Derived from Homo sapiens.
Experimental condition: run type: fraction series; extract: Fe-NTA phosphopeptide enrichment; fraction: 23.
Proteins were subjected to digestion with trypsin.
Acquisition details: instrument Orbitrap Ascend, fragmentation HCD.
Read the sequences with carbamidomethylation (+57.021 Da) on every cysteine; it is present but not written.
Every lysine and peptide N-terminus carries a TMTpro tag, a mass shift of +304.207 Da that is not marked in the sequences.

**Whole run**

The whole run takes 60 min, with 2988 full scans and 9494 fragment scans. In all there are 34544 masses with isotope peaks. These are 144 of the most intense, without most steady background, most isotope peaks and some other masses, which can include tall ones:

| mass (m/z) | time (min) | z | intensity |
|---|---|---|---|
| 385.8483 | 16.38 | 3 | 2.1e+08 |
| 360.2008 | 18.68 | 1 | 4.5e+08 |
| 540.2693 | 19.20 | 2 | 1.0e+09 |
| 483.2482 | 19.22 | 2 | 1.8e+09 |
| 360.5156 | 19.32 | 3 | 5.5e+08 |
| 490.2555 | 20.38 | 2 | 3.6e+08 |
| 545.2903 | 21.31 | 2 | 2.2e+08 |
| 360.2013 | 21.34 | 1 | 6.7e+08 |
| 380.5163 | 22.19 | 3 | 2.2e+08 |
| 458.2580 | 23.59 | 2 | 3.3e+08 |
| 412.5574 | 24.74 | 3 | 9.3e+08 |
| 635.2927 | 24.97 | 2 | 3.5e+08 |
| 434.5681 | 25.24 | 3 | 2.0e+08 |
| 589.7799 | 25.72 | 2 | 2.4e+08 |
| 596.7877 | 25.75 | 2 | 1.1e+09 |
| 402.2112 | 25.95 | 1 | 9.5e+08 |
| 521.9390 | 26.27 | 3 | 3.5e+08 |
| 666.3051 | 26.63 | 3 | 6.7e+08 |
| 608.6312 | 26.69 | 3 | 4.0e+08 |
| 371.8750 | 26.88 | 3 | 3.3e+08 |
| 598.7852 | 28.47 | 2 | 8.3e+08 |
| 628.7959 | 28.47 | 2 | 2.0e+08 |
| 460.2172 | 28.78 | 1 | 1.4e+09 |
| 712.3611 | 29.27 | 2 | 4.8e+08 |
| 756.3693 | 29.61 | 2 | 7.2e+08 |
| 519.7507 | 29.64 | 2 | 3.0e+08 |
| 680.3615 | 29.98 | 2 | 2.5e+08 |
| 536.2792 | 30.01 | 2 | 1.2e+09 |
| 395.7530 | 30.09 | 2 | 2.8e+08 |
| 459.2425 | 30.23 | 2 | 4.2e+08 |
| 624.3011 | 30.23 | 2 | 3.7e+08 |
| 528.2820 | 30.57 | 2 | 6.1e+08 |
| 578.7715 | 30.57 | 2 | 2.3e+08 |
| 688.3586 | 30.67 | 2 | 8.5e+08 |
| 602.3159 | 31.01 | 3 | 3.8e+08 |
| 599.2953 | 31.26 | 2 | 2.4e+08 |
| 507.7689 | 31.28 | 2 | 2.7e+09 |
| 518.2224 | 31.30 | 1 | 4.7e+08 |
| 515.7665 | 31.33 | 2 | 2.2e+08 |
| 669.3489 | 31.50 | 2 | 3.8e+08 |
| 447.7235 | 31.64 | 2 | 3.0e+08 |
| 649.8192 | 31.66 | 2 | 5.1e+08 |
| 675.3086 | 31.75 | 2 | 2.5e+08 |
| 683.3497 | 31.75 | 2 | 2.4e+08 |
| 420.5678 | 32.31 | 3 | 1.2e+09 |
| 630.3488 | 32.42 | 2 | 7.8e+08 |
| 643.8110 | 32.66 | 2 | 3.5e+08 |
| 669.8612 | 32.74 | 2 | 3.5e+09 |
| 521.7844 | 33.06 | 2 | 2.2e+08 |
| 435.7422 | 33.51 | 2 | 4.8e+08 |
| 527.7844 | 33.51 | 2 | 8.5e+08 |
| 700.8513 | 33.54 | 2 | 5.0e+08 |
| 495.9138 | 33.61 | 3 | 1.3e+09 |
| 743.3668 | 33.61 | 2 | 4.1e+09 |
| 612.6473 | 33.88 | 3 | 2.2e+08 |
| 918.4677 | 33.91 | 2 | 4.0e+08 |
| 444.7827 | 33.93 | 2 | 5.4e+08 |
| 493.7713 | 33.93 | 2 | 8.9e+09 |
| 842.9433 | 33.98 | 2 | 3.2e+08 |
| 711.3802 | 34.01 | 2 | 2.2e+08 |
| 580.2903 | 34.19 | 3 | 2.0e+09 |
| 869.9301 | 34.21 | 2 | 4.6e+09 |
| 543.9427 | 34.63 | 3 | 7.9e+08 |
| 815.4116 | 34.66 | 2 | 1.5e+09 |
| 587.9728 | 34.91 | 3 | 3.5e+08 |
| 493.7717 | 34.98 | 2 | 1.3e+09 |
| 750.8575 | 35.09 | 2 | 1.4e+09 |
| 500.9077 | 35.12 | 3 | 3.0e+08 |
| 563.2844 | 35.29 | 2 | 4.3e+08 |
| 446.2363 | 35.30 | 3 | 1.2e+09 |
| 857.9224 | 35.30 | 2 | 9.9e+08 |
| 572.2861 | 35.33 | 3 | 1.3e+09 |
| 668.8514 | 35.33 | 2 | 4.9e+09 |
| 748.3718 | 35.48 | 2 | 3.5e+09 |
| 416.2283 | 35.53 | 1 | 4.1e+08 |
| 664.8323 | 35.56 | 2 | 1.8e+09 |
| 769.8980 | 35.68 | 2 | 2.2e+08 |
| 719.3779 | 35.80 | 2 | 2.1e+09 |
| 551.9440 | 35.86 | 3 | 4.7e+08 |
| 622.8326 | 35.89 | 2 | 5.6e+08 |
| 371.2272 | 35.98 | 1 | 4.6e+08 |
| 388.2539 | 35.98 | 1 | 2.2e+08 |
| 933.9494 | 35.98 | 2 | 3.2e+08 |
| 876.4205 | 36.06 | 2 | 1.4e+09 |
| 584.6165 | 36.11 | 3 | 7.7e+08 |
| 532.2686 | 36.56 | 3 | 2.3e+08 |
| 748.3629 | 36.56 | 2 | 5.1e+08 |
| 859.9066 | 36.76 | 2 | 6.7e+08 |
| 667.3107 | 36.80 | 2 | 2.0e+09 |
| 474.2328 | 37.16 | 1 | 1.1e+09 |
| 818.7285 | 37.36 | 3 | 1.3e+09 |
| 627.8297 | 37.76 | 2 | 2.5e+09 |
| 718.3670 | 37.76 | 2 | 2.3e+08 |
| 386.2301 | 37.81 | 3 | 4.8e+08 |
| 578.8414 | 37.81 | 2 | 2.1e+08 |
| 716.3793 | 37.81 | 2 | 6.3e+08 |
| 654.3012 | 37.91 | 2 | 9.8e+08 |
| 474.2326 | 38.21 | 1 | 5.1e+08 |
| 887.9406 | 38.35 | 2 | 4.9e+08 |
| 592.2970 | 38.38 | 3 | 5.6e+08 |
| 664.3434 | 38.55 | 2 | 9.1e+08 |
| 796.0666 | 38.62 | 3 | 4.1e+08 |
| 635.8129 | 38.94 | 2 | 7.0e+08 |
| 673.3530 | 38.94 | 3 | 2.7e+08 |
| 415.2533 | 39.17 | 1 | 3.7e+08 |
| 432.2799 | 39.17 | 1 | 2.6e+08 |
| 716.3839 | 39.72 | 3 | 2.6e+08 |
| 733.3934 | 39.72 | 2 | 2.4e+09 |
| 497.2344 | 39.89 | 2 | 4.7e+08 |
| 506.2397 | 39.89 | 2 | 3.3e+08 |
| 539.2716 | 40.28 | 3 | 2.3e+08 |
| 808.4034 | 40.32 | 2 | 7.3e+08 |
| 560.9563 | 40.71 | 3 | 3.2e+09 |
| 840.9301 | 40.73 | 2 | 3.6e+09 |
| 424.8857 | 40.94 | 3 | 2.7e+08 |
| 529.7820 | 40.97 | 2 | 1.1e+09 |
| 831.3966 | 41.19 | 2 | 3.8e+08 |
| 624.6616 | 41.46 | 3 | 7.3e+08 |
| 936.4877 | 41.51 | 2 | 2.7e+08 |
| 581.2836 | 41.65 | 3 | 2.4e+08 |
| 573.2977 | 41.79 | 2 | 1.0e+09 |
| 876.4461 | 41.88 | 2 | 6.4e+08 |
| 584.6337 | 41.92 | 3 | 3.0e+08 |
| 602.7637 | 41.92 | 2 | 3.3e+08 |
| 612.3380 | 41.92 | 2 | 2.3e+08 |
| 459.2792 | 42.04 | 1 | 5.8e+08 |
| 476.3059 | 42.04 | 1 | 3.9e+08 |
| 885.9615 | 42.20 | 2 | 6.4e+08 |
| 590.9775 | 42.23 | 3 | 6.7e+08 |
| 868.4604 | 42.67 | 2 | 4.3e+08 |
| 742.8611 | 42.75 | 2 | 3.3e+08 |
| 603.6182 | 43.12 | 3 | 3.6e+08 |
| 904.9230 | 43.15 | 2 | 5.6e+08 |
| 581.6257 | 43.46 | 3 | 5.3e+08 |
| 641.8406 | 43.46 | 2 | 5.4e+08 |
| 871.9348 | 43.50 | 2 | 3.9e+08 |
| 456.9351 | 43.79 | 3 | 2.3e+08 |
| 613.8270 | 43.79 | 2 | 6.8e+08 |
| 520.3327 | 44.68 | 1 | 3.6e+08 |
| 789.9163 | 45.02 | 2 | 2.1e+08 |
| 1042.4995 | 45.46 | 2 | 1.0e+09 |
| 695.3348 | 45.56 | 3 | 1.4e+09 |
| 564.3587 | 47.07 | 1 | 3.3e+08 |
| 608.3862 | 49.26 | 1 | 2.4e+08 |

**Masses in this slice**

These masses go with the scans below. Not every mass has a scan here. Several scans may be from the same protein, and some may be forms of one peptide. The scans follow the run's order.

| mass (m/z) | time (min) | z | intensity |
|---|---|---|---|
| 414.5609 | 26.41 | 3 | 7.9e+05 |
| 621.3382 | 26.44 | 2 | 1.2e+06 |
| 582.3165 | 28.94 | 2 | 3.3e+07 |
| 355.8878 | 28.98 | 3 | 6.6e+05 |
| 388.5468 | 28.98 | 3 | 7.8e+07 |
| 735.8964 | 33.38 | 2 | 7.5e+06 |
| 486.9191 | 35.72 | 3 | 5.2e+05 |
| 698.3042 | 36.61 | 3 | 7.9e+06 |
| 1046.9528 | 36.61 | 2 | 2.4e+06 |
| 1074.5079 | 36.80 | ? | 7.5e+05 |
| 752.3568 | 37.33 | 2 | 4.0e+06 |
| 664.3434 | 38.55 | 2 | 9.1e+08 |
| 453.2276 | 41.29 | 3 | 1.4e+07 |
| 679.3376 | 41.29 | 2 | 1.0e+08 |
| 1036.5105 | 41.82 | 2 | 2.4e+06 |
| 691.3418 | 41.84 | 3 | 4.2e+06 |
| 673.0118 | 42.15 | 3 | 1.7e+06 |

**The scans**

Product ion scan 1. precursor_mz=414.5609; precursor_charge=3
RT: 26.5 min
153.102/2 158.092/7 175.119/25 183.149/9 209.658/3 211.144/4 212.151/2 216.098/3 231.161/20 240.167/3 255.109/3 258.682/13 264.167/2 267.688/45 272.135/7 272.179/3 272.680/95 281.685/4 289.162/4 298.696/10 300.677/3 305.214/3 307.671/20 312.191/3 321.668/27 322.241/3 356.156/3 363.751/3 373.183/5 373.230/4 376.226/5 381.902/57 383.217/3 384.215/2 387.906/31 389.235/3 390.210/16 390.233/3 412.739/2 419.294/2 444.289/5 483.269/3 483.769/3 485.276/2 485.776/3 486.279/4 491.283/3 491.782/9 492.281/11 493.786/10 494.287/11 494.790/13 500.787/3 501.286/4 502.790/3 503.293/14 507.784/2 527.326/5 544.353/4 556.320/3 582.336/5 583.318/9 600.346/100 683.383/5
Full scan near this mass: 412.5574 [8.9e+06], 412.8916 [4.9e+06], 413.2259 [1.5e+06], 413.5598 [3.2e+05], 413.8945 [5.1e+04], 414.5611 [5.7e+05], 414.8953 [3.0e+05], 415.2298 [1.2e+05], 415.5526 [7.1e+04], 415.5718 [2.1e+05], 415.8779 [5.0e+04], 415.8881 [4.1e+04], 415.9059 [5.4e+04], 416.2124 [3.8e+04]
Peak identities: 600.346 = y5+ | 272.680 = b2-H3PO4++ | 381.902 = prec-H3PO4+++ | 321.668 = b2++ | 175.119 = y1+ | 231.161 = b1++ | 390.210 = y3+ | 503.293 = y4+ | 583.318 = y5-NH3+ | 183.149 = int(PL-CO) | 158.092 = y1-NH3+ | 272.135 = y2-NH3+ | 373.183 = y3-NH3+ | 683.383 = y6-H3PO4+ | 582.336 = y5-H2O+ | 211.144 = int(PL) | 289.162 = y2+ | 544.353 = b2-H3PO4+ | 312.191 = int(PLT) | 300.677 = y5++ | 216.098 = int(TN) | 305.214 = tag ion
ID: RT[+79.9663]PLTNR (very strong, 99%)

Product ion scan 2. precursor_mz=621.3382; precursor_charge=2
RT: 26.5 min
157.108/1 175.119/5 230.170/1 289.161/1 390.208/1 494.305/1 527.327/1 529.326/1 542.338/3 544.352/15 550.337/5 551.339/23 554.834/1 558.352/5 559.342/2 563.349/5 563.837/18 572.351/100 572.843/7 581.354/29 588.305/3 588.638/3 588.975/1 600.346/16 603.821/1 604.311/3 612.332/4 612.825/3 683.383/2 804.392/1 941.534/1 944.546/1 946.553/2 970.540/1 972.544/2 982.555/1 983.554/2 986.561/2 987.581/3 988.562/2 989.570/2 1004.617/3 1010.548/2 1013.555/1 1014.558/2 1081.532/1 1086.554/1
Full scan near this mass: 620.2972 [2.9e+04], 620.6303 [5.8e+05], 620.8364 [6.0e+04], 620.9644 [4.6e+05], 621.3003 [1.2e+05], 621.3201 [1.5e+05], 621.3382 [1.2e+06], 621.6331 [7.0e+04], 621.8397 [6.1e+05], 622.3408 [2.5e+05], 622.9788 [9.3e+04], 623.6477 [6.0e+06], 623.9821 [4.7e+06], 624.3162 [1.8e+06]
The same neutral mass as scan 1, in a different charge state and at about the same time. The peaks in common include that scan's y1+, y2+, y3+ and y5+.
Peak identities: 572.351 = prec-H3PO4++ | 600.346 = y5+ | 544.352 = b2-H3PO4+ | 175.119 = y1+ | 612.332 = prec-H2O++ | 612.825 = prec-NH3++ | 683.383 = y6-H3PO4+ | 289.161 = y2+ | 390.208 = y3+ | 157.108 = y1-H2O+
ID: RT[+79.9663]PLTNR (very strong, 99%)

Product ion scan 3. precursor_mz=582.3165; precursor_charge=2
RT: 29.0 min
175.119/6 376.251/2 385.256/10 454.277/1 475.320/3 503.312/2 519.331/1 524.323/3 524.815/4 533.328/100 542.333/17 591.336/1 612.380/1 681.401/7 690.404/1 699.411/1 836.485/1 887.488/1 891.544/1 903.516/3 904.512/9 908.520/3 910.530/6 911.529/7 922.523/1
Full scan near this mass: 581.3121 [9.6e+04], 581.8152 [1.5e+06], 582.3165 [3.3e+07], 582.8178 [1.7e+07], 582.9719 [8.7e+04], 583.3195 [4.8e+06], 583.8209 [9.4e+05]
Peak identities: 533.328 = prec-H3PO4++ | 385.256 = y3+ | 681.401 = b4-H3PO4+ | 175.119 = y1+ | 475.320 = b2+ | 376.251 = b1+ | 612.380 = b3+ | 591.336 = y5-H3PO4+ | 454.277 = y4-H3PO4+ | 690.404 = y6-H3PO4+ | 891.544 = b6-H3PO4+
ID: AVHS[+79.9663]PIR (very strong, 99%)

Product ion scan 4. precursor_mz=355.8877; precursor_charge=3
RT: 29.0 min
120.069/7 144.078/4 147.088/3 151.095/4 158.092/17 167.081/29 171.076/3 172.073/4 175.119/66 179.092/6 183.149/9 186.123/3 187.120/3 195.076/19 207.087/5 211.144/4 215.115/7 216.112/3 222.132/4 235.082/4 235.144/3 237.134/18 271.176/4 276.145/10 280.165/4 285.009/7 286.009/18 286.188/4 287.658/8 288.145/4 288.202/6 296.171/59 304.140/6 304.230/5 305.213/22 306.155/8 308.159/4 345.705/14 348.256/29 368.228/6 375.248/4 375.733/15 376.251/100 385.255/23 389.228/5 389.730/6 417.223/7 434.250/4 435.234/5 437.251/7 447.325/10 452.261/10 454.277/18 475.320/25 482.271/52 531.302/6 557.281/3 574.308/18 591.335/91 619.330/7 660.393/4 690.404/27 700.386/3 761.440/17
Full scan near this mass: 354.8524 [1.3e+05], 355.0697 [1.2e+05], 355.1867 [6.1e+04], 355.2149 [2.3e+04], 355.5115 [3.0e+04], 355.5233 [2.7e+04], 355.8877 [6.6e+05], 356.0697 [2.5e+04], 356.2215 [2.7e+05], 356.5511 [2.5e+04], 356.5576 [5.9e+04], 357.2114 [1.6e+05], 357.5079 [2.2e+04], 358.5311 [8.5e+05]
Against scan 3, the neutral mass is about 97.98 Da lighter. The peaks in common include scan 3's b1+, b2+, y1+ and y3+.
Peak identities: 376.251 = b1+ | 591.335 = y5+ | 175.119 = y1+ | 296.171 = y5++ | 348.256 = a1+ | 167.081 = int(S[-18.0106]P) | 690.404 = y6+ | 475.320 = b2+ | 385.255 = y3+ | 305.213 = tag ion | 454.277 = y4+ | 237.134 = int(VH) | 574.308 = y5-NH3+ | 158.092 = y1-NH3+ | 345.705 = y6++ | 447.325 = a2+ | 183.149 = int(PI-CO) | 287.658 = y5-NH3++ | 306.155 = int(VHS[-18.0106]) | 437.251 = y4-NH3+ | 417.223 = int(HS[-18.0106]PI) | 304.140 = int(HS[-18.0106]P) | 389.730 = b5++ | 288.202 = y2+ | 179.092 = int(HS[-18.0106]-CO) | 368.228 = y3-NH3+ | 207.087 = int(HS[-18.0106]) | 280.165 = int(S[-18.0106]PI) | 271.176 = y2-NH3+ | 211.144 = int(PI) | 288.145 = int(VHS[-18.0106]-H2O)
ID: AVHS[-18.0106]PIR (strong, 90%)

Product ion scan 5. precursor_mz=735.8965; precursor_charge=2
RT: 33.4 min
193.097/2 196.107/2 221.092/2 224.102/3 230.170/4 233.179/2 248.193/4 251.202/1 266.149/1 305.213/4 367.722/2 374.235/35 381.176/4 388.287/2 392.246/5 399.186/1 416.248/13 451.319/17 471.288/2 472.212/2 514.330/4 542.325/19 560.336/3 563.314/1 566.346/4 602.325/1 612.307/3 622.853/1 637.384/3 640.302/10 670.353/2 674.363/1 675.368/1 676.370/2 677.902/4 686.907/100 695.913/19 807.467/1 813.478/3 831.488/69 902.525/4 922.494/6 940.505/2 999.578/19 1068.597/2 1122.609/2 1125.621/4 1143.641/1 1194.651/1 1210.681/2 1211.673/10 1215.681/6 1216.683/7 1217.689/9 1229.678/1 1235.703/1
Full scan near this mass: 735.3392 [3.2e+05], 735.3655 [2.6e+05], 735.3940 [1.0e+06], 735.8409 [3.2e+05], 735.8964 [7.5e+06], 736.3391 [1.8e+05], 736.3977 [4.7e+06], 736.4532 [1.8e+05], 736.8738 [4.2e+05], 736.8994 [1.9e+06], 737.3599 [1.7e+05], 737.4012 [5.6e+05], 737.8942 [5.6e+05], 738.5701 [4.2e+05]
Peak identities: 686.907 = prec-H3PO4++ | 831.488 = y5+ | 542.325 = b3-H3PO4+ | 999.578 = y7+ | 451.319 = y1+ | 416.248 = y5++ | 640.302 = b3+ | 922.494 = b7-H3PO4+ | 305.213 = tag ion | 902.525 = y6+ | 566.346 = y2+ | 381.176 = int(PPAD) | 612.307 = a3+ | 813.478 = y5-H2O+ | 637.384 = y3+ | 472.212 = b1+ | 471.288 = b2-H3PO4+ | 367.722 = y4++ | 266.149 = int(PAP) | 807.467 = b6-H3PO4+
ID: S[+79.9663]PAPPADK (very strong, 99%)

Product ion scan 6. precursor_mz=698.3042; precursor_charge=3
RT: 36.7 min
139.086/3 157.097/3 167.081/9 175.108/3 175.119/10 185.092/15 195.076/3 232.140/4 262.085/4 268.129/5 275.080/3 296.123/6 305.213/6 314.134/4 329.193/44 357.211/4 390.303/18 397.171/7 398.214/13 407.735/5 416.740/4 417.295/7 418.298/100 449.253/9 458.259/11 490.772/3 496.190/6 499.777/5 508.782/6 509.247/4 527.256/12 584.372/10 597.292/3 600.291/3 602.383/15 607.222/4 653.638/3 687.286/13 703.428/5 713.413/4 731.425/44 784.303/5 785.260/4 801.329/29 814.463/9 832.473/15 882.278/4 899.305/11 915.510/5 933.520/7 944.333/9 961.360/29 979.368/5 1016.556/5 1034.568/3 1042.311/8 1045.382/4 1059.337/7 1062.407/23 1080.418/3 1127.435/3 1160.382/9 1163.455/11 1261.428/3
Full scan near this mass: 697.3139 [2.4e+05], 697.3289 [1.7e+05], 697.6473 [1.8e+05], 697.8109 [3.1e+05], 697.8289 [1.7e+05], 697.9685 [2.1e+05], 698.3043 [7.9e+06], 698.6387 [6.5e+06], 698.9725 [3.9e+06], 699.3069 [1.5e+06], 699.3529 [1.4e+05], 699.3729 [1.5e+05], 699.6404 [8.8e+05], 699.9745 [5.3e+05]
Peak identities: 418.298 = b1+ | 731.425 = b4+ | 329.193 = y3+ | 801.329 = y7-H3PO4+ | 961.360 = y8-H3PO4+ | 1062.407 = y9-H3PO4+ | 390.303 = a1+ | 185.092 = int(PS) | 602.383 = b3+ | 832.473 = b5+ | 687.286 = y6-H3PO4+ | 398.214 = y4-H3PO4+ | 527.256 = y5-H3PO4+ | 899.305 = y7+ | 1163.455 = y10-H3PO4+ | 175.119 = y1+ | 584.372 = b3-H2O+ | 167.081 = int(PS-H2O) | 814.463 = b5-H2O+ | 1160.382 = y9+ | 1042.311 = y8-NH3+ | 1059.337 = y8+ | 933.520 = b6+ | 305.213 = tag ion | 496.190 = y4+ | 296.123 = int(PSE-H2O) | 1016.556 = b7-H2O+ | 915.510 = b6-H2O+ | 703.428 = a4+ | 232.140 = y2+ | 314.134 = int(PSE) | 262.085 = int(TC) | 785.260 = y6+ | 882.278 = y7-NH3+ | 713.413 = b4-H2O+ | 607.222 = y5-H2O+ | 275.080 = int(CN) | 1034.568 = b7+ | 157.097 = int(PS-CO) | 1261.428 = y10+
ID: IPSETTTCNCES[+79.9663]PGR (very strong, 99%)

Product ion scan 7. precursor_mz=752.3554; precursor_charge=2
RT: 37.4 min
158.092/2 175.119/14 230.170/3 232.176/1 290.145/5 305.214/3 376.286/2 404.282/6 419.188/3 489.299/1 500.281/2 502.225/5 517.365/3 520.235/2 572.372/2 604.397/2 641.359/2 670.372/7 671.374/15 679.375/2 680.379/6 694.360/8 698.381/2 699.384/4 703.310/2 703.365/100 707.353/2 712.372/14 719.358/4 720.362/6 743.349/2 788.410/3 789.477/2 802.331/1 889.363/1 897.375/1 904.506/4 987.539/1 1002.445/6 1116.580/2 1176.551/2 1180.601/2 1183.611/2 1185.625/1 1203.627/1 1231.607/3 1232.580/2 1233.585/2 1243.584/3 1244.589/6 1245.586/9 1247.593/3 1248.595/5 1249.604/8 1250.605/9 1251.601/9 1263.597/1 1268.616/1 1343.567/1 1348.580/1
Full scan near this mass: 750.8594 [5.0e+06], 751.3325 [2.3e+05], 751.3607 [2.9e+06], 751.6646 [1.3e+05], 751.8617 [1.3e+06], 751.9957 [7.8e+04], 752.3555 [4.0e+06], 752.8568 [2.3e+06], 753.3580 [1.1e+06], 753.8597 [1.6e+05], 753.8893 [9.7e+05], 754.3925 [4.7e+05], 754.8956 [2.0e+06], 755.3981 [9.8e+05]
Peak identities: 703.365 = prec-H3PO4++ | 175.119 = y1+ | 404.282 = b1+ | 1002.445 = y9-H3PO4+ | 502.225 = y4-H3PO4+ | 290.145 = y2+ | 904.506 = b6+ | 1231.607 = b9-H3PO4+ | 517.365 = b2+ | 419.188 = y3+ | 305.214 = tag ion | 743.349 = prec-H2O++ | 1116.580 = b8-H3PO4+ | 376.286 = a1+ | 604.397 = b3+ | 789.477 = b5+ | 158.092 = y1-NH3+ | 889.363 = y8-H3PO4+ | 802.331 = y7-H3PO4+ | 987.539 = b7-H3PO4+
ID: VLSGQDT[+79.9663]EDR (very strong, 99%)

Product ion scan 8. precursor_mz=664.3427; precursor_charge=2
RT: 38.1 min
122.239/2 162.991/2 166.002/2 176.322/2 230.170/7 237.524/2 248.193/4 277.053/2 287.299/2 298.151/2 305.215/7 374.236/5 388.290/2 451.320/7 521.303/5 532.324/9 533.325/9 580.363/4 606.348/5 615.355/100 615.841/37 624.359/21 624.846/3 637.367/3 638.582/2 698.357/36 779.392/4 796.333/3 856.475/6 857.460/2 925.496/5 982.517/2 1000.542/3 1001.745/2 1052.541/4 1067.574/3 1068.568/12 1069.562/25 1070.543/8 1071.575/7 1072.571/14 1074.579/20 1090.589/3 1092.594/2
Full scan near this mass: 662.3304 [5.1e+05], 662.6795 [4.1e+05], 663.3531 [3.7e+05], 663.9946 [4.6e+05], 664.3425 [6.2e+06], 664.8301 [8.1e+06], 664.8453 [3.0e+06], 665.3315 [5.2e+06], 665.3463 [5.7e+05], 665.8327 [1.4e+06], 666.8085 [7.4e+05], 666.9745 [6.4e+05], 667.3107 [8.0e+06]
Peak identities: none
ID: no peptide assigned

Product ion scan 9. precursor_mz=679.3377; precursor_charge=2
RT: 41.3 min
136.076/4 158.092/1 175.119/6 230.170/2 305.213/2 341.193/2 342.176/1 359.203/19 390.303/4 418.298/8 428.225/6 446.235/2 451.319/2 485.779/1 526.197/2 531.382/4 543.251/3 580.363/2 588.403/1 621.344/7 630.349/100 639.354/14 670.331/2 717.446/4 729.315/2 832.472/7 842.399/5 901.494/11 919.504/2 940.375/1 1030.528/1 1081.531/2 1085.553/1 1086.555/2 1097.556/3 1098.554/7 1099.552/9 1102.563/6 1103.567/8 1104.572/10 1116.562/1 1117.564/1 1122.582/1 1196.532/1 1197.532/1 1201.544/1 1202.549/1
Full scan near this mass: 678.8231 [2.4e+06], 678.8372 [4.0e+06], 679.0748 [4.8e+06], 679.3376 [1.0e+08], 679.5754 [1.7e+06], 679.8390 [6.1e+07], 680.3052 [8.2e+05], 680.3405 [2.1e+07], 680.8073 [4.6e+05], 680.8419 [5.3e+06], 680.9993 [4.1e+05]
Peak identities: 630.349 = prec-H3PO4++ | 359.203 = y3+ | 901.494 = b6-H3PO4+ | 418.298 = b1+ | 832.472 = b5+ | 175.119 = y1+ | 428.225 = y4-H3PO4+ | 842.399 = y8-H3PO4+ | 531.382 = b2+ | 717.446 = b4+ | 390.303 = a1+ | 543.251 = y5-H3PO4+ | 670.331 = prec-H2O++ | 729.315 = y7-H3PO4+ | 305.213 = tag ion | 341.193 = y3-H2O+ | 526.197 = y4+ | 940.375 = y8+ | 588.403 = b3+ | 342.176 = y3-NH3+ | 158.092 = y1-NH3+
ID: IIGEDS[+79.9663]PSR (very strong, 98%)

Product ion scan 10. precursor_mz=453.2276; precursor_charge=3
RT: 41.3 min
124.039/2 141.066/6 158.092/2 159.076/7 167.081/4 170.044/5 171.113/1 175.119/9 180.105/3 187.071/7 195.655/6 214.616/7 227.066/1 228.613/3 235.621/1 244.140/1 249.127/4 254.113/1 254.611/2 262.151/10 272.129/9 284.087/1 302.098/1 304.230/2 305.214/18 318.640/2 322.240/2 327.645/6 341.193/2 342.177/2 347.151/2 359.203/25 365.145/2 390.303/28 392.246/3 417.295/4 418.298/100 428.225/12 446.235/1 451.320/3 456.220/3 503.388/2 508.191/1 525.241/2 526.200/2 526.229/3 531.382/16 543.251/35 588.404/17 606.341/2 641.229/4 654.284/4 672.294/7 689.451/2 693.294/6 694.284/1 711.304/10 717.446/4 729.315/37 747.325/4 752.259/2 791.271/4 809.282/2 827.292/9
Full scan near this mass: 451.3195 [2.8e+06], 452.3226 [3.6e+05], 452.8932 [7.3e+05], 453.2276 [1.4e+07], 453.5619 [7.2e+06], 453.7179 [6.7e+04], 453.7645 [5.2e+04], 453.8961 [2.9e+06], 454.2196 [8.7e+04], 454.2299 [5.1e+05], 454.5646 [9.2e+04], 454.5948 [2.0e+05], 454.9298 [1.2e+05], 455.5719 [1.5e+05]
The same neutral mass as scan 9, in a different charge state and at about the same time. The peaks in common include scan 9's b1+, b2+, b3+, b4+, y1+, y3+ and y4+.
Peak identities: 418.298 = b1+ | 729.315 = y7-H3PO4+ | 543.251 = y5-H3PO4+ | 390.303 = a1+ | 359.203 = y3+ | 305.214 = tag ion | 588.404 = b3+ | 531.382 = b2+ | 428.225 = y4-H3PO4+ | 262.151 = y2+ | 175.119 = y1+ | 272.129 = y5-H3PO4++ | 827.292 = y7+ | 187.071 = int(GE) | 159.076 = int(GE-CO) | 214.616 = y4-H3PO4++ | 672.294 = y6-H3PO4+ | 717.446 = b4+ | 641.229 = y5+ | 180.105 = y3++ | 342.177 = y3-NH3+ | 341.193 = y3-H2O+ | 809.282 = y7-H2O+ | 752.259 = y6-H2O+ | 689.451 = a4+ | 158.092 = y1-NH3+ | 526.200 = y4+ | 503.388 = a2+ | 508.191 = y4-H2O+ | 284.087 = int(GED-H2O) | 302.098 = int(GED) | 171.113 = int(IG) | 244.140 = y2-H2O+
ID: IIGEDS[+79.9663]PSR (very strong, 99%)

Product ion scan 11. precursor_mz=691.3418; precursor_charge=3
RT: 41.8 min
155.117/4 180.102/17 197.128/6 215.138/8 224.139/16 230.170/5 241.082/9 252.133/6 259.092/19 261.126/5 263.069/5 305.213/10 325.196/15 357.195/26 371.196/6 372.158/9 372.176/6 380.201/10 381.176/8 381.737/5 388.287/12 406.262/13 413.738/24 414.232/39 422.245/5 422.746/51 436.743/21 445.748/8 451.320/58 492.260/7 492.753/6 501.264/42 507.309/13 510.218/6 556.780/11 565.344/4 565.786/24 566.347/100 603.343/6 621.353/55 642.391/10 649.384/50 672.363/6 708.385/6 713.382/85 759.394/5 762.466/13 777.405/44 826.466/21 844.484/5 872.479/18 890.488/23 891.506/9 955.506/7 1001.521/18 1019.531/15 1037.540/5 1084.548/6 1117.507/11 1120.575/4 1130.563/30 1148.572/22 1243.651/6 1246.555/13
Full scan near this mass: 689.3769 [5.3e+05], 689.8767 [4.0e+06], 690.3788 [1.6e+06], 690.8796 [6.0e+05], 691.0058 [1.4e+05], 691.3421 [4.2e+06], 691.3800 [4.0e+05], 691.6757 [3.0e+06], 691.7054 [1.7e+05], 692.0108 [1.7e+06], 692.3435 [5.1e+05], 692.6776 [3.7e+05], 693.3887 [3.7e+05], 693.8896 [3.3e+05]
Peak identities: 566.347 = y2+ | 713.382 = y3+ | 451.320 = y1+ | 621.353 = b3+ | 649.384 = y3-CH4SO+ | 777.405 = b5-H3PO4+ | 357.195 = y3++ | 413.738 = y4++ | 890.488 = b6-H3PO4+ | 1148.572 = b8-H3PO4+ | 826.466 = y4+ | 259.092 = int(EE) | 325.196 = y3-CH4SO++ | 1019.531 = b7-H3PO4+ | 406.262 = b1+ | 1246.555 = b8+ | 762.466 = y4-CH4SO+ | 507.309 = b2+ | 1117.507 = b7+ | 305.213 = tag ion | 241.082 = int(EE-H2O) | 891.506 = y5-CH4SO+ | 955.506 = y5+ | 603.343 = b3-H2O+ | 708.385 = b4+ | 372.176 = int(LEE) | 1084.548 = y6+ | 261.126 = int(IM[+15.9949]) | 381.737 = y4-CH4SO++ | 263.069 = int(M[+15.9949]D)
ID: TTNSS[+79.9663]LEEIM[+15.9949]DK (strong, 95%)

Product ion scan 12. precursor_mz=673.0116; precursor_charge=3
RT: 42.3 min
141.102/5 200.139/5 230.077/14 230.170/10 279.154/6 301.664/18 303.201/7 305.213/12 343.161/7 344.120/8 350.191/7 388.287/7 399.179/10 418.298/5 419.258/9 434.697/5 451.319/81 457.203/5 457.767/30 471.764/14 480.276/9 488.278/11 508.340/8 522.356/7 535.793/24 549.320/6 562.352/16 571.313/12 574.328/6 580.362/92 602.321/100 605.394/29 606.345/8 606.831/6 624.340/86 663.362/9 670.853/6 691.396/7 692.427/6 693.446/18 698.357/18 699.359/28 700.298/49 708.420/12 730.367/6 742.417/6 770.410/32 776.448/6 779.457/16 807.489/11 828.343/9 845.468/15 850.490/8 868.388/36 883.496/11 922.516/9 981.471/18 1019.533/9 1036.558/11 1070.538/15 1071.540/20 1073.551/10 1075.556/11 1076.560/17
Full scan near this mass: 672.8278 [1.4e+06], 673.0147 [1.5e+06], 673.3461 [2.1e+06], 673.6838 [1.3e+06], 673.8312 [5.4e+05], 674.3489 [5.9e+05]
Peak identities: 602.321 = b3-H3PO4+ | 580.362 = y2+ | 451.319 = y1+ | 700.298 = b3+ | 868.388 = b5+ | 770.410 = b5-H3PO4+ | 693.446 = y3+ | 981.471 = b6+ | 562.352 = y2-H2O+ | 230.077 = int(ND) | 305.213 = tag ion | 883.496 = b6-H3PO4+ | 488.278 = b2-H3PO4+ | 1036.558 = y6+ | 807.489 = y4+ | 1019.533 = y6-NH3+ | 922.516 = y5+ | 419.258 = b1+ | 344.120 = int(NDN) | 343.161 = int(LND) | 457.203 = int(LNDN)
ID: NS[+79.9663]NPALNDNLEK (very strong, 99%)

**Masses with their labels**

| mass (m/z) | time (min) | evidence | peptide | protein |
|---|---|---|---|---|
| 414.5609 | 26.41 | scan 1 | RT[+79.9663]PLTNR | NCOR2 |
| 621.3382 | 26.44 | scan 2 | RT[+79.9663]PLTNR | NCOR2 |
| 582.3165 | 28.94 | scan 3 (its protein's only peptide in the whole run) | AVHS[+79.9663]PIR | MICAL3 (rests on one peptide) |
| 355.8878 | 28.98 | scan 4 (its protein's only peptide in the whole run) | AVHS[-18.0106]PIR | MICAL3 (rests on one peptide) |
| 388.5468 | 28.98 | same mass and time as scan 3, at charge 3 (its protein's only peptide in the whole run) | AVHS[+79.9663]PIR | MICAL3 (rests on one peptide) |
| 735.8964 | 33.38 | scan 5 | S[+79.9663]PAPPADK | NCOR2 |
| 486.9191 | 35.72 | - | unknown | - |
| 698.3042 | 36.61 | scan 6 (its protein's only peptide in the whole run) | IPSETTTCNCES[+79.9663]PGR | KIAA1328 (rests on one peptide) |
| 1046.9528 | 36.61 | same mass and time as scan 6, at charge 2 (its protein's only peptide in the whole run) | IPSETTTCNCES[+79.9663]PGR | KIAA1328 (rests on one peptide) |
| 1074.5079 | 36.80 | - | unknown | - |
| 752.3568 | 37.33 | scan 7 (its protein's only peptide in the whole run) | VLSGQDT[+79.9663]EDR | SFT2D2 (rests on one peptide) |
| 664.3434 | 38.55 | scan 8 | unknown | - |
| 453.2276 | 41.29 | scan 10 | IIGEDS[+79.9663]PSR | NCOR2 |
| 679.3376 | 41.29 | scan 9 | IIGEDS[+79.9663]PSR | NCOR2 |
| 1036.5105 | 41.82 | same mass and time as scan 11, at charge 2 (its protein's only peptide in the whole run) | TTNSS[+79.9663]LEEIM[+15.9949]DK | VPS13C (rests on one peptide) |
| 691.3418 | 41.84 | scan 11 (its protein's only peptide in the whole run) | TTNSS[+79.9663]LEEIM[+15.9949]DK | VPS13C (rests on one peptide) |
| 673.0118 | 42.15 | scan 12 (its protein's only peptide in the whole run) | NS[+79.9663]NPALNDNLEK | CLIC1 (rests on one peptide) |

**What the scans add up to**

- Scans 1, 2, 5, 9 and 10: 3 peptides of Nuclear receptor corepressor 2 (NCOR2, Q9Y618). These scans cover residues 1025-1032, 1246-1254 and 2439-2445 of its 2514 residues.